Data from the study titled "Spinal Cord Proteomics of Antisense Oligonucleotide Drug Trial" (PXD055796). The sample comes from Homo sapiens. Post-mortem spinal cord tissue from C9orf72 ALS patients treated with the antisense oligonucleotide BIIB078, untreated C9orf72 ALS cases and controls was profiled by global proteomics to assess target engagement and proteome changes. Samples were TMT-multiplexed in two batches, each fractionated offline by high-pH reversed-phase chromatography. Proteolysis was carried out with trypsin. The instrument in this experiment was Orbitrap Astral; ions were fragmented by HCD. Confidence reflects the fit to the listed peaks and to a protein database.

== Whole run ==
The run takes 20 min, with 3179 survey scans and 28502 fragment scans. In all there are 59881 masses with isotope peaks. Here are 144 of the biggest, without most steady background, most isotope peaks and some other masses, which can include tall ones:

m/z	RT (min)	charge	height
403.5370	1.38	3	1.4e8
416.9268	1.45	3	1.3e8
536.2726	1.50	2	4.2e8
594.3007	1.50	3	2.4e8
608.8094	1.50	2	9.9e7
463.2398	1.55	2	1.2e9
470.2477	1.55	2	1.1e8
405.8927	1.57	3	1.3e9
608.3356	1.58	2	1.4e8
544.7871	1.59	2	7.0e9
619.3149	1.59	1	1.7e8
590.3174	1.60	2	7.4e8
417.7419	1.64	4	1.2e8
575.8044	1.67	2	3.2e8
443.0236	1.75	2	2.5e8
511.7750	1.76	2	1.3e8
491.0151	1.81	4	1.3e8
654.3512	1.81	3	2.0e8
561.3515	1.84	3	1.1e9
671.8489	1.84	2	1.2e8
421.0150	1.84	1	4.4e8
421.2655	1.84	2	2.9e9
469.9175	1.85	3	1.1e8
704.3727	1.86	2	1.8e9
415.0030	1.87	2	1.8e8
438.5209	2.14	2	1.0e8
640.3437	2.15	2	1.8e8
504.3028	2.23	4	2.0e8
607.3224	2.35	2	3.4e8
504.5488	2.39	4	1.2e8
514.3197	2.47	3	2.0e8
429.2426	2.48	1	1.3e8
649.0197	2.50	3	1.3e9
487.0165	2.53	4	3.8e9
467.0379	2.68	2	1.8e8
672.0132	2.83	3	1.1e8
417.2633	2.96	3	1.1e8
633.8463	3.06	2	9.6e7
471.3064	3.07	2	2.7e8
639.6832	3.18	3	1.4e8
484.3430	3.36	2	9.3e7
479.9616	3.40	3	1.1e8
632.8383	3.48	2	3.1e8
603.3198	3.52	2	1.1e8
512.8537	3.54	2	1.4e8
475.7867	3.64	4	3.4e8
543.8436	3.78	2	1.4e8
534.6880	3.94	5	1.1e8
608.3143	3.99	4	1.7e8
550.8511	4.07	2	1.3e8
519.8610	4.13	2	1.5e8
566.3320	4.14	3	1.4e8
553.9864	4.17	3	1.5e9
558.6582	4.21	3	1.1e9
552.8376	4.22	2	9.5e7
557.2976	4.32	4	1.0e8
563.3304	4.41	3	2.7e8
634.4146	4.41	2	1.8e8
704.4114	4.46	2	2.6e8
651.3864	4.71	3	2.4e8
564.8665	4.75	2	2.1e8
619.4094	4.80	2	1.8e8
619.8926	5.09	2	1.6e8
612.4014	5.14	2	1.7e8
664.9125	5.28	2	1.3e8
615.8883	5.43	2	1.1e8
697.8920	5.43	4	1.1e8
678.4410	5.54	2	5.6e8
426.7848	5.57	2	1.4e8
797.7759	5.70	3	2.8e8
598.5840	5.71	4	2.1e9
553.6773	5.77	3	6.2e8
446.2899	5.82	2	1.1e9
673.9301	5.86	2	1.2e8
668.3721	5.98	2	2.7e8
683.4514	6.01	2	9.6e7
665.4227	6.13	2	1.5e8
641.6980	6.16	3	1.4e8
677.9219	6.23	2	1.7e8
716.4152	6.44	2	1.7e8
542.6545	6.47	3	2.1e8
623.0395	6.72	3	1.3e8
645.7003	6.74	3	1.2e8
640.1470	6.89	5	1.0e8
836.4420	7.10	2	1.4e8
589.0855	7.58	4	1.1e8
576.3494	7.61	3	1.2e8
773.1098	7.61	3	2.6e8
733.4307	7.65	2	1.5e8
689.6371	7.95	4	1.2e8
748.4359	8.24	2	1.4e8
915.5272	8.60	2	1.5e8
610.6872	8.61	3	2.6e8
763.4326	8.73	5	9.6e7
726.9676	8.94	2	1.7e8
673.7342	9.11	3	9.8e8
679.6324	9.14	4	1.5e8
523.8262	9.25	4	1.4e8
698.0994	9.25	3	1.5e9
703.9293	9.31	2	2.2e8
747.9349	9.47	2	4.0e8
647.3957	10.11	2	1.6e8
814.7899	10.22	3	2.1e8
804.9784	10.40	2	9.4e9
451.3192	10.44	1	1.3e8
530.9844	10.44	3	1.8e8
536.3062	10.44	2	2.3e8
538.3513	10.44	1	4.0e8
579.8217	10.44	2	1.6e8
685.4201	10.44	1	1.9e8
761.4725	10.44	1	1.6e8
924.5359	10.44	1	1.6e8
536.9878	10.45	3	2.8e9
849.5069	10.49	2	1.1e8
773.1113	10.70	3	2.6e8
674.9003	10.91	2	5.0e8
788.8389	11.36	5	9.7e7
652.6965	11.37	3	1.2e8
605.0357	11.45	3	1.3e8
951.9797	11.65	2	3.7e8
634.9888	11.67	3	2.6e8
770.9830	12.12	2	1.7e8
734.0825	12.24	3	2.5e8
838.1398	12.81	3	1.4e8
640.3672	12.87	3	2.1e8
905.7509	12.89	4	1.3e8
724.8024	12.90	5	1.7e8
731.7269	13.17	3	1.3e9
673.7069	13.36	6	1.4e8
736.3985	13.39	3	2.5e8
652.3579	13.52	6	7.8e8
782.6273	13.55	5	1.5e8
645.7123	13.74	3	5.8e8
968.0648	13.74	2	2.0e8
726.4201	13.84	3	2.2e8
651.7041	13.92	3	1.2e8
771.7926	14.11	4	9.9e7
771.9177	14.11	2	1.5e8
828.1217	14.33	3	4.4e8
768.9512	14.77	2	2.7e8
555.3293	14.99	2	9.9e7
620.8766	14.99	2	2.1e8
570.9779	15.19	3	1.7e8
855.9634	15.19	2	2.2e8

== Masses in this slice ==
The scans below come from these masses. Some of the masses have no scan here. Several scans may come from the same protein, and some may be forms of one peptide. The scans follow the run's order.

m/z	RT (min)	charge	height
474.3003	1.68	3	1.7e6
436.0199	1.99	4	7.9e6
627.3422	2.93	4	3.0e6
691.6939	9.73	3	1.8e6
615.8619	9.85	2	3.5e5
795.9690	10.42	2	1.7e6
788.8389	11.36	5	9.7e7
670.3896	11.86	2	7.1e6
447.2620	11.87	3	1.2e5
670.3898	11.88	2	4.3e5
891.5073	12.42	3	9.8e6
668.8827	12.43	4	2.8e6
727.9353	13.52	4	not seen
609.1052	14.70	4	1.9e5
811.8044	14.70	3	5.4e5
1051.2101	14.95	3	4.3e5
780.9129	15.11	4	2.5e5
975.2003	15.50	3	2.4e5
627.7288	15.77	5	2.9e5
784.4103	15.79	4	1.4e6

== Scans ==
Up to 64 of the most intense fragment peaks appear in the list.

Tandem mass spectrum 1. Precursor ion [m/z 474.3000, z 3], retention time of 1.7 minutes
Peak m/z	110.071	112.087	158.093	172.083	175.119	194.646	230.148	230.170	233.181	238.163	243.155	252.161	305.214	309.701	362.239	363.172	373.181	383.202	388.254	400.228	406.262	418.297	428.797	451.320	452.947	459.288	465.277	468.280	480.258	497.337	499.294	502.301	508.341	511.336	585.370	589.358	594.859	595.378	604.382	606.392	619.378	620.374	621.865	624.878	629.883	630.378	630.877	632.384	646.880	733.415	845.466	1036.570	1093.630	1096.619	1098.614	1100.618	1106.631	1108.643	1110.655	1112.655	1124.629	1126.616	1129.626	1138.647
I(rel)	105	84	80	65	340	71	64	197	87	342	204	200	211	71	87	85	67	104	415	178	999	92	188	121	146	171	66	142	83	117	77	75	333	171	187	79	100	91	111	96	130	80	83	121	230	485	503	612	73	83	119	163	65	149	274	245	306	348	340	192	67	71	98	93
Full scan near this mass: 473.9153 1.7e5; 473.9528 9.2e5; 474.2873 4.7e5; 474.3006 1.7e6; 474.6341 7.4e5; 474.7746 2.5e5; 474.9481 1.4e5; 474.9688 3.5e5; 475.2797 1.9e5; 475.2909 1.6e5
Proposed peptides:
1) [TMTpro]-IGNK[TMTpro]PAGR - 0.90
From: Peptidyl-prolyl cis-trans isomerase E (PPIE, Q9UNP9)
Matched peaks: y1 +R (175.12) | y4 +PAG (400.23) | y7²⁺ +GNK[TMTpro] (502.30) | b1 +[TMTpro]-I (418.30) | b3 +GN (589.36) | b4²⁺ +K[TMTpro] (511.34) | b6²⁺ +PA (595.38) | y1-NH3 (158.09) | y4-NH3 (383.20) | y6-NH3²⁺ (465.28) | immonium R-NH3 (112.09) | tag ion (305.21)

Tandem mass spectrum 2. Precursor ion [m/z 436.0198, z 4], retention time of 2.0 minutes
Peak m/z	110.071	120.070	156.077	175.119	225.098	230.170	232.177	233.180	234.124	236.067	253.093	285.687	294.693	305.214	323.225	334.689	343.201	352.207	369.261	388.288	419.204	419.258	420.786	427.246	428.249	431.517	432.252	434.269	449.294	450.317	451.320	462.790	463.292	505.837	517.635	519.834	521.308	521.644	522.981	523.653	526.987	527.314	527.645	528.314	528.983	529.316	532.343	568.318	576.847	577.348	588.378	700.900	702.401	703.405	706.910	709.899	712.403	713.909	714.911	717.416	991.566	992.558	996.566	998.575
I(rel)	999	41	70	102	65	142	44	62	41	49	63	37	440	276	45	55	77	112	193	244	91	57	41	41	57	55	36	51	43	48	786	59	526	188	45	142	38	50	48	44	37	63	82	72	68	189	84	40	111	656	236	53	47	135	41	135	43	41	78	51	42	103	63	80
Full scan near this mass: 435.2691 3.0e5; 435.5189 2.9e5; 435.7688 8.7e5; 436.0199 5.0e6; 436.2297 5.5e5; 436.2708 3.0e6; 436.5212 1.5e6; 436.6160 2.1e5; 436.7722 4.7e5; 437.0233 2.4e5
Proposed peptides:
1) [TMTpro]-K[TMTpro]MGIDHK[TMTpro] - 0.95
From: RNA-splicing ligase RtcB homolog (RTCB, Q9Y3I0)
Matched peaks: y1 +K[TMTpro] (451.32) | y2 +H (588.38) | y2²⁺ (294.69) | y3 +D (703.41) | y3²⁺ (352.21) | b1²⁺ +[TMTpro]-K[TMTpro] (369.26) | b3²⁺ +MG (463.29) | b4²⁺ +I (519.83) | b5²⁺ +D (577.35) | y3-H2O²⁺ (343.20) | y5-H2O²⁺ (428.25) | p-H2O⁴⁺ (431.52) | internal DH-CO (225.10) | internal DH (253.09) | immonium H (110.07) | tag ion (305.21)

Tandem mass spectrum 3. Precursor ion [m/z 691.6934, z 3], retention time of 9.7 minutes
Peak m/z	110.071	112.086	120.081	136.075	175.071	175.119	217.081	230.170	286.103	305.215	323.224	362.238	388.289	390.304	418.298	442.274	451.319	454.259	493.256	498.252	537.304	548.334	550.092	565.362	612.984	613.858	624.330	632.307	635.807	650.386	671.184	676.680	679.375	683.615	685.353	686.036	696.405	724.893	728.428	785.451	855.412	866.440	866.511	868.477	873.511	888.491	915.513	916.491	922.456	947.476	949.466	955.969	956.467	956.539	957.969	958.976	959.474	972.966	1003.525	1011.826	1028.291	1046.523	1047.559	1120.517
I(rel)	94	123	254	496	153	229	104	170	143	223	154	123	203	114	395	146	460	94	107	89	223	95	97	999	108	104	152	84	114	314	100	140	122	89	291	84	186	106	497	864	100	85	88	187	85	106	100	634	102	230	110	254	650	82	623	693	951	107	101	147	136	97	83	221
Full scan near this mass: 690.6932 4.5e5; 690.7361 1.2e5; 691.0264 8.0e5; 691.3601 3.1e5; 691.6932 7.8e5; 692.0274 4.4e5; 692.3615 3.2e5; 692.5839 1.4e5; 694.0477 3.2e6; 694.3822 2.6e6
Proposed peptides:
1) [TMTpro]-LFYGMSSDTAMNK[TMTpro] - 0.99
From: GMP reductase 1 (GMPR, P36959)
Matched peaks: y1 +K[TMTpro] (451.32) | y3 +MN (696.41) | b1 +[TMTpro]-L (418.30) | b2 +F (565.36) | b3 +Y (728.43) | b4 +G (785.45) | b5 +M (916.49) | b6 +S (1003.53) | y2-NH3 (548.33) | y3-NH3 (679.38) | y9-H2O²⁺ (635.81) | a1 (390.30) | a5 (888.49) | immonium F (120.08) | immonium Y (136.08) | tag ion (305.22)

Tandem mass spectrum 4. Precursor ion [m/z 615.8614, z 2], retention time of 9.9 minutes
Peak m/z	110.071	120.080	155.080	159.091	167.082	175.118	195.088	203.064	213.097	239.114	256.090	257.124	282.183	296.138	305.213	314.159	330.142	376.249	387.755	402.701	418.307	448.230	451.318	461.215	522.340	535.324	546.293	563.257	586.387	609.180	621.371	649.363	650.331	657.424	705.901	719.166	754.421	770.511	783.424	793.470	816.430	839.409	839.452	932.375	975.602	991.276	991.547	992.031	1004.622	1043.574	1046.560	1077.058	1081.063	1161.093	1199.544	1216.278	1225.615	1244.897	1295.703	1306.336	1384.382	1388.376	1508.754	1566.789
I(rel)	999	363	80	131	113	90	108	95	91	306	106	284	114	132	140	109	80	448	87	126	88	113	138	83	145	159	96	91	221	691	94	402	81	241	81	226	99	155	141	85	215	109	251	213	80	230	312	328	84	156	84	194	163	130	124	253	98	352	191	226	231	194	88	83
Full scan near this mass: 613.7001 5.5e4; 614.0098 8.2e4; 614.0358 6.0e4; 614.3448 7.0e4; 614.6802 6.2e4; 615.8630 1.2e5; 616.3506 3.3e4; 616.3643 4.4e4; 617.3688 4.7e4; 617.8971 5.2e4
Proposed peptides:
1) [TMTpro]-APLALFGHT - 0.98
From: Microtubule-associated protein 2 (MAP2, P11137)
Matched peaks: y2 +HT (257.12) | y4 +FG (461.22) | b1 +[TMTpro]-A (376.25) | b3 +PL (586.39) | b4 +A (657.42) | b5 +L (770.51) | y2-H2O (239.11) | y3-H2O (296.14) | internal PLA (282.18) | immonium H (110.07) | immonium F (120.08) | tag ion (305.21)

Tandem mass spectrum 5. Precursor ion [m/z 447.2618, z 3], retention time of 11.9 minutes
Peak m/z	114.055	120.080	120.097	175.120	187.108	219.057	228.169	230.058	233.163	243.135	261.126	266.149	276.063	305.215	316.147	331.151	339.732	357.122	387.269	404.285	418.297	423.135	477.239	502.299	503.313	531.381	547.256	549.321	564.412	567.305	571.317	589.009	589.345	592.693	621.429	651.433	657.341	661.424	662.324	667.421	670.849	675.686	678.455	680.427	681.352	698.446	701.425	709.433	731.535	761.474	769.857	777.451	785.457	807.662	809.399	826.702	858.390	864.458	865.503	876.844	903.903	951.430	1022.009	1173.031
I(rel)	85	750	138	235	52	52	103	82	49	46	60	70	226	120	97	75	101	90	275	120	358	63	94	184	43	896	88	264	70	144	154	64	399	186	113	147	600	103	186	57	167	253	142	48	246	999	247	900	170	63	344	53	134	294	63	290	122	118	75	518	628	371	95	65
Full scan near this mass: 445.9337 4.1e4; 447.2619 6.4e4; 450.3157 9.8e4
Proposed peptides:
1) [TMTpro]-ILFC[Carbamidomethyl]DVLR - 0.99
From: 1-phosphatidylinositol 4,5-bisphosphate phosphodiesterase delta-1 (PLCD1, P51178)
Matched peaks: y1 +R (175.12) | y3 +VL (387.27) | y4 +D (502.30) | y5 +C[Carbamidomethyl] (662.32) | y6 +F (809.40) | b1 +[TMTpro]-I (418.30) | b2 +L (531.38) | b3 +F (678.46) | y4-NH3²⁺ (243.14) | internal FC[Carbamidomethyl]D (423.14) | immonium F (120.08) | tag ion (305.22)

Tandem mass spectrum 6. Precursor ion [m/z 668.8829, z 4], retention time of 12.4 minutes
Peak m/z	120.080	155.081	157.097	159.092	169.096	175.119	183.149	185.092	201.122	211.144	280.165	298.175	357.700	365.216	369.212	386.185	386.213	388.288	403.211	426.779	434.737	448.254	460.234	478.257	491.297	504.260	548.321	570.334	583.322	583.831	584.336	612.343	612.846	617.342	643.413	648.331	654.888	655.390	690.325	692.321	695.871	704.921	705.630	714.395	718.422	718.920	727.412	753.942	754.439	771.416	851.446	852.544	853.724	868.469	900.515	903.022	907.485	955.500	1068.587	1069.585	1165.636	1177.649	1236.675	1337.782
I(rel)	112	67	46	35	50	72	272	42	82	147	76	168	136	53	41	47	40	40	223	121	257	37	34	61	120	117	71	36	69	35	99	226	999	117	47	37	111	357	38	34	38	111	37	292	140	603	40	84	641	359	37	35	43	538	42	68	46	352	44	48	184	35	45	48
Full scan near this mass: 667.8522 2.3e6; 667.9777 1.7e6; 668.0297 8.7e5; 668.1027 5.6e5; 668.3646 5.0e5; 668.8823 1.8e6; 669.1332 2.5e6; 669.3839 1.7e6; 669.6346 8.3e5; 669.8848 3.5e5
Proposed peptides:
1) [TMTpro]-K[TMTpro]DEWGLVAPISPGPLTPMR - 0.99
From: Microtubule-associated protein 2 (MAP2, P11137)
Matched peaks: y1 +R (175.12) | y3 +PM (403.21) | y4 +T (504.26) | y5 +L (617.34) | y6 +P (714.40) | y6²⁺ (357.70) | y7 +G (771.42) | y7²⁺ (386.21) | y8 +P (868.47) | y8²⁺ (434.74) | y9 +S (955.50) | y9²⁺ (478.26) | y10 +I (1068.59) | y11 +P (1165.64) | y11²⁺ (583.32) | y12 +A (1236.68) | b2 +[TMTpro]-K[TMTpro]D (852.54) | b2²⁺ (426.78) | b3²⁺ +E (491.30) | b4²⁺ +W (584.34) | b5²⁺ +G (612.85) | b6 +L (1337.78) | b7²⁺ +V (718.92) | b8²⁺ +A (754.44) | b11²⁺ +PIS (903.02) | y3-NH3 (386.19) | y8-NH3 (851.45) | internal PG (155.08) | internal SP-CO (157.10) | internal AP (169.10) | internal PI-CO (183.15) | internal SP (185.09) | internal IS (201.12) | internal PI (211.14) | internal PIS-H2O (280.17) | internal PIS (298.18) | internal PGPL (365.22) | internal APIS (369.21) | immonium W (159.09) | y10+i (1069.59)

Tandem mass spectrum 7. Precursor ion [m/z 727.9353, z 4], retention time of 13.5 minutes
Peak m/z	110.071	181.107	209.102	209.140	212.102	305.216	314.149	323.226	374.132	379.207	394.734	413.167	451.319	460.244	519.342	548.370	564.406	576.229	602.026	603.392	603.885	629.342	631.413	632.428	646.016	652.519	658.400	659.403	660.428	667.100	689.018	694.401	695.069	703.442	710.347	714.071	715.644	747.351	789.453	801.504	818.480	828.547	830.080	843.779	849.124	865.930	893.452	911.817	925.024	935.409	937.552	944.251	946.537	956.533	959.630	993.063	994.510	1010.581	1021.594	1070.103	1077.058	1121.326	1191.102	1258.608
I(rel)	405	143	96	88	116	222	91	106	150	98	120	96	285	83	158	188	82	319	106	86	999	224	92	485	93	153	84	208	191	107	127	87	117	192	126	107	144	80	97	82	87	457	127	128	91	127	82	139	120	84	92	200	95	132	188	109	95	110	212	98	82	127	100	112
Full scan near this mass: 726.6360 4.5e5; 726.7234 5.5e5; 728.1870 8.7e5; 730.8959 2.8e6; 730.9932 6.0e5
Proposed peptides:
1) [TMTpro]-TLLPVPSFEDVSIPEK[TMTpro]PK[TMTpro] - 0.90
From: Large ribosomal subunit protein uL16m (MRPL16, Q9NX20)
Matched peaks: y1 +K[TMTpro] (451.32) | y2 +P (548.37) | y5²⁺ +PEK[TMTpro] (603.89) | y6²⁺ +I (660.43) | y13³⁺ (694.40) | b2 +[TMTpro]-TL (519.34) | b3 +L (632.43) | b5 +PV (828.55) | internal PSFED (576.23) | internal PEK[TMTpro] (659.40)

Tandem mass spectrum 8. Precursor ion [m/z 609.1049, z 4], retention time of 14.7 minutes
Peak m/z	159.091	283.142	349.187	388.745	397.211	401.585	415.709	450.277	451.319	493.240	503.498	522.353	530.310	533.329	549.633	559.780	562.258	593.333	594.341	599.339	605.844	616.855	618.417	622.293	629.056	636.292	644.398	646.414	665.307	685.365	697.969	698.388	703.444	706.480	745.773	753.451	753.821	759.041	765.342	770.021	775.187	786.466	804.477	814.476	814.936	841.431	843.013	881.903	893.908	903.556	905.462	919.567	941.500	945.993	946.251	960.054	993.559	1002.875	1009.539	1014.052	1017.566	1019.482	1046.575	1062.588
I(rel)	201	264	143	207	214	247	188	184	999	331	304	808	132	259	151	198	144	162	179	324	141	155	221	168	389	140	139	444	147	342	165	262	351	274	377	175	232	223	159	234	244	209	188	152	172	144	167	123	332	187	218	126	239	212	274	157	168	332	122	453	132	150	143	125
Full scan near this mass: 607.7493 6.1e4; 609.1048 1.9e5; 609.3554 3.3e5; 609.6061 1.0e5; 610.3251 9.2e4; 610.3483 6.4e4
Proposed peptides:
1) [TMTpro]-DLLGTVWGGPANLEAIAK[TMTpro] - 0.90
From: Ethylmalonyl-CoA decarboxylase (ECHDC1, Q9NTX5)
Matched peaks: y1 +K[TMTpro] (451.32) | y2 +A (522.35) | y4 +AI (706.48) | b2 +[TMTpro]-DL (533.33) | b3 +L (646.41) | b4 +G (703.44) | b5 +T (804.48) | b6 +V (903.56) | b5-H2O (786.47) | a3 (618.42) | internal PAN (283.14) | immonium W (159.09)

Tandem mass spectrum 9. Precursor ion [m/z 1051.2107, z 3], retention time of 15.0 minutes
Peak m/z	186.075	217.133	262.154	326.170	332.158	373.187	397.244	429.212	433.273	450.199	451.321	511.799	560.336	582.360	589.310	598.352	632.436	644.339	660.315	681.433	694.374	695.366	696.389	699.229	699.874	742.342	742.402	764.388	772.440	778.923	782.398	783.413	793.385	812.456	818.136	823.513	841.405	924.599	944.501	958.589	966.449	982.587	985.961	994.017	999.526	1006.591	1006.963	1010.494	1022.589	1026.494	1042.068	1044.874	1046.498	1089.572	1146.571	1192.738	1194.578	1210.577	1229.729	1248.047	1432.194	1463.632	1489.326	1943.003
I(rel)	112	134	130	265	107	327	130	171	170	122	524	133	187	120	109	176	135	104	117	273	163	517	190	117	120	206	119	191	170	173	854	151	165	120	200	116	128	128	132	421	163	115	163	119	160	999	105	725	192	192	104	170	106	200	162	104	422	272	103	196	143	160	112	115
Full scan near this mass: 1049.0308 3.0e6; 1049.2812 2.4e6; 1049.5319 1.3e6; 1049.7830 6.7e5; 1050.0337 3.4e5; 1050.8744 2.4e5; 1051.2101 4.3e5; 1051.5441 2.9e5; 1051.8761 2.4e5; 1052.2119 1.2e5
Proposed peptides:
1) [TMTpro]-QFDSPMPSPFQGGSFTLPLDVM[Oxidation]K[TMTpro] at M+1 - 0.60
2) [TMTpro]-QFDSPMPSPFQGGSFTLP[Oxidation]LDVMK[TMTpro] at M+1 - 0.10
3) [TMTpro]-QFDSPMPSP[Oxidation]FQGGSFTLPLDVMK[TMTpro] at M+1 - 0.10
From: Microtubule-associated protein 2 (MAP2, P11137), if the peptide is right
Matched peaks under the best match: y1 +K[TMTpro] (451.32) | y2 +M[Oxidation] (598.35) | y4 +DV (812.46) | y6 +PL (1022.59) | y6²⁺ (511.80) | b1 +[TMTpro]-Q (433.27) | b3 +FD (695.37) | b4 +S (782.40) | b6 +PM (1010.49) | b8 +PS (1194.58) | y6-CH4SO (958.59) | b4-H2O (764.39) | p-H2O³⁺ (1044.87) | internal PLD (326.17) | internal SPF (332.16) | internal PFQ (373.19) | internal PSPF (429.21)

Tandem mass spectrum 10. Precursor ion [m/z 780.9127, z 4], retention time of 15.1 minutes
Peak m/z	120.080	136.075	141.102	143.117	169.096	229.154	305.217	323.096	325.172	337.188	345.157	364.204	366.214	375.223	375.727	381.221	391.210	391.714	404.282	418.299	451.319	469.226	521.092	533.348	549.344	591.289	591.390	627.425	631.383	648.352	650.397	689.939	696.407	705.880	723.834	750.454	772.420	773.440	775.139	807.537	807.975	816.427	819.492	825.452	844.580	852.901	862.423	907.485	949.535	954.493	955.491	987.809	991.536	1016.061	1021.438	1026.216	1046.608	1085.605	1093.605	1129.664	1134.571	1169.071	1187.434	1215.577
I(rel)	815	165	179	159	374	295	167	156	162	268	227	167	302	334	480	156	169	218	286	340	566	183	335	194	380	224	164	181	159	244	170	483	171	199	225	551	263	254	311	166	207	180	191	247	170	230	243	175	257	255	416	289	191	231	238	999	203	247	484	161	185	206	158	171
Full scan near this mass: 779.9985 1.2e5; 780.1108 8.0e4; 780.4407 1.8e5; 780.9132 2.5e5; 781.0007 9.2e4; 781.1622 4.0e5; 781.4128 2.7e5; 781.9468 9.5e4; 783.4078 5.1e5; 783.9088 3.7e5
Proposed peptides:
1) [TMTpro]-LMFEELRN[Deamidated]AC[Carbamidomethyl]RGGGVGGFLPAMK[TMTpro] at M+1 - 0.65
2) [TMTpro]-LMFEELRNAC[Carbamidomethyl]RGGGVGGFLPAMK[TMTpro] at M+2 - 0.10
From: RNA-splicing ligase RtcB homolog (RTCB, Q9Y3I0), if the peptide is right
Matched peaks under the best match: y1 +K[TMTpro] (451.32) | y4 +PAM (750.45) | y4²⁺ (375.73) | b1 +[TMTpro]-L (418.30) | b2 +M (549.34) | b3 +F (696.41) | b4 +E (825.45) | b5 +E (954.49) | immonium F (120.08) | tag ion (305.22) | b5+i (955.49)

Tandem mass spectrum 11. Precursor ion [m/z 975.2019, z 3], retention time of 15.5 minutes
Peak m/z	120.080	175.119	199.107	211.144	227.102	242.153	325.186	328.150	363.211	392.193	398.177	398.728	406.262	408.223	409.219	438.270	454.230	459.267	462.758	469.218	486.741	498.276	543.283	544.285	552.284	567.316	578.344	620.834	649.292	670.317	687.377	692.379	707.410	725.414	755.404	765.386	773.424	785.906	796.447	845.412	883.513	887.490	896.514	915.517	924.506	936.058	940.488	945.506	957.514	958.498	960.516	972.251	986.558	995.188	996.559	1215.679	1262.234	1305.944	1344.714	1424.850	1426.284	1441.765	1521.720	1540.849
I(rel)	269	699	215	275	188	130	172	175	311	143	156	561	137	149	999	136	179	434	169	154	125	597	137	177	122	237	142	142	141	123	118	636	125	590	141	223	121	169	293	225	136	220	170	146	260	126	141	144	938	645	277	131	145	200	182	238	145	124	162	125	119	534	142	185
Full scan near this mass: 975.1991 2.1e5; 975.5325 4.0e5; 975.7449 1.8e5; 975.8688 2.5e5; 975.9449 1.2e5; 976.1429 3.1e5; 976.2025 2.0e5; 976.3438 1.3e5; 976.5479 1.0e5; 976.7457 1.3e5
Proposed peptides:
1) [TMTpro]-TATFAQALQFVPETQVSLLDNGLR - 0.99
From: Cytochrome b-c1 complex subunit 1, mitochondrial (UQCRC1, P31930)
Matched peaks: y1 +R (175.12) | y4 +NGL (459.27) | y6 +LD (687.38) | y8 +SL (887.49) | y9 +V (986.56) | y11 +TQ (1215.68) | y12 +E (1344.71) | y13 +P (1441.77) | y14 +V (1540.85) | b1 +[TMTpro]-T (406.26) | b3 +AT (578.34) | b4 +F (725.41) | b5 +A (796.45) | b6 +Q (924.51) | b4-H2O (707.41) | a6 (896.51) | internal PET (328.15) | immonium F (120.08)

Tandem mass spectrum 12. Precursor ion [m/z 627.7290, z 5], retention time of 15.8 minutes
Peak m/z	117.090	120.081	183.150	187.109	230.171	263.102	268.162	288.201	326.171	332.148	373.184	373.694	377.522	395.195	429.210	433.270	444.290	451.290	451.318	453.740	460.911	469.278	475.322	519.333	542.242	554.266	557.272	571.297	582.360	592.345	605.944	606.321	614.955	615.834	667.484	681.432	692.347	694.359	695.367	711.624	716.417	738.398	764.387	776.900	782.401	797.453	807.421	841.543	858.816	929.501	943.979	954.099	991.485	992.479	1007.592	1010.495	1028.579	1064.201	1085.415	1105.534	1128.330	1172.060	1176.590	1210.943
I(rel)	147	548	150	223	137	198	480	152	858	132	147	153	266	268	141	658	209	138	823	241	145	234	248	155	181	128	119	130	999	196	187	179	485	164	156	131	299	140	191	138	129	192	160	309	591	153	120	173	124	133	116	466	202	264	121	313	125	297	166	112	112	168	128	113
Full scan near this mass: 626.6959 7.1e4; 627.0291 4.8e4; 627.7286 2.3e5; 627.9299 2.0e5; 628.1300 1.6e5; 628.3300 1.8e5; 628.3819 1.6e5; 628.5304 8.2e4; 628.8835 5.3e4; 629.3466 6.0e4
Proposed peptides:
1) [TMTpro]-QFDSPMPSPFQGGSFTLPLDVMK[TMTpro] - 0.90
From: Microtubule-associated protein 2 (MAP2, P11137)
Matched peaks: y1 +K[TMTpro] (451.32) | y2 +M (582.36) | y3 +V (681.43) | b1 +[TMTpro]-Q (433.27) | b3 +FD (695.37) | b4 +S (782.40) | b6 +PM (1010.50) | b4-H2O (764.39) | b6-H2O (992.48) | internal PLD (326.17) | internal PSPF (429.21) | internal PSPFQ (557.27) | immonium F (120.08)

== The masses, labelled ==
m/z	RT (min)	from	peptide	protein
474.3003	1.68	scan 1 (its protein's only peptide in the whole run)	[TMTpro]-IGNK[TMTpro]PAGR	PPIE (rests on one peptide)
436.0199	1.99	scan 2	[TMTpro]-K[TMTpro]MGIDHK[TMTpro]	RTCB
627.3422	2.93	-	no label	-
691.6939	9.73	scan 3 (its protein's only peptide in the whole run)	[TMTpro]-LFYGMSSDTAMNK[TMTpro]	GMPR (rests on one peptide)
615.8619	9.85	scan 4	[TMTpro]-APLALFGHT	MAP2
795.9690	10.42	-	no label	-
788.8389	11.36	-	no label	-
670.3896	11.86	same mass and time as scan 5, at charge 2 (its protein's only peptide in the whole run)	[TMTpro]-ILFC[Carbamidomethyl]DVLR	PLCD1 (rests on one peptide)
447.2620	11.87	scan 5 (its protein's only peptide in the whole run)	[TMTpro]-ILFC[Carbamidomethyl]DVLR	PLCD1 (rests on one peptide)
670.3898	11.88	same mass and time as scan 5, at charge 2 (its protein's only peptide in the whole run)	[TMTpro]-ILFC[Carbamidomethyl]DVLR	PLCD1 (rests on one peptide)
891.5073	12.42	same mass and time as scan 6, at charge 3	[TMTpro]-K[TMTpro]DEWGLVAPISPGPLTPMR	MAP2
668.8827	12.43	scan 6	[TMTpro]-K[TMTpro]DEWGLVAPISPGPLTPMR	MAP2
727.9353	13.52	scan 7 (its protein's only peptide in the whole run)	[TMTpro]-TLLPVPSFEDVSIPEK[TMTpro]PK[TMTpro]	MRPL16 (rests on one peptide)
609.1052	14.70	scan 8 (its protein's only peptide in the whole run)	[TMTpro]-DLLGTVWGGPANLEAIAK[TMTpro]	ECHDC1 (rests on one peptide)
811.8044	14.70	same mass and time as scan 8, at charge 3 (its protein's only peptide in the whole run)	[TMTpro]-DLLGTVWGGPANLEAIAK[TMTpro]	ECHDC1 (rests on one peptide)
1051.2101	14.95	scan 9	[TMTpro]-QFDSPMPSPFQGGSFTLPLDVM[Oxidation]K[TMTpro] at M+1 (uncertain)	MAP2, if the peptide is right
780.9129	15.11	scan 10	[TMTpro]-LMFEELRN[Deamidated]AC[Carbamidomethyl]RGGGVGGFLPAMK[TMTpro] at M+1 (uncertain)	RTCB, if the peptide is right
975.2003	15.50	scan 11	[TMTpro]-TATFAQALQFVPETQVSLLDNGLR	UQCRC1
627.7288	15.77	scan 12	[TMTpro]-QFDSPMPSPFQGGSFTLPLDVMK[TMTpro]	MAP2
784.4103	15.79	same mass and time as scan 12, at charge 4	[TMTpro]-QFDSPMPSPFQGGSFTLPLDVMK[TMTpro]	MAP2

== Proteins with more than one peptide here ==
- Scans 4, 6 and 12: 3 peptides of Microtubule-associated protein 2 (MAP2, P11137). These scans cover residues 221-229, 275-293 and 308-330 of its 1827 residues. Scan 9 may belong here too.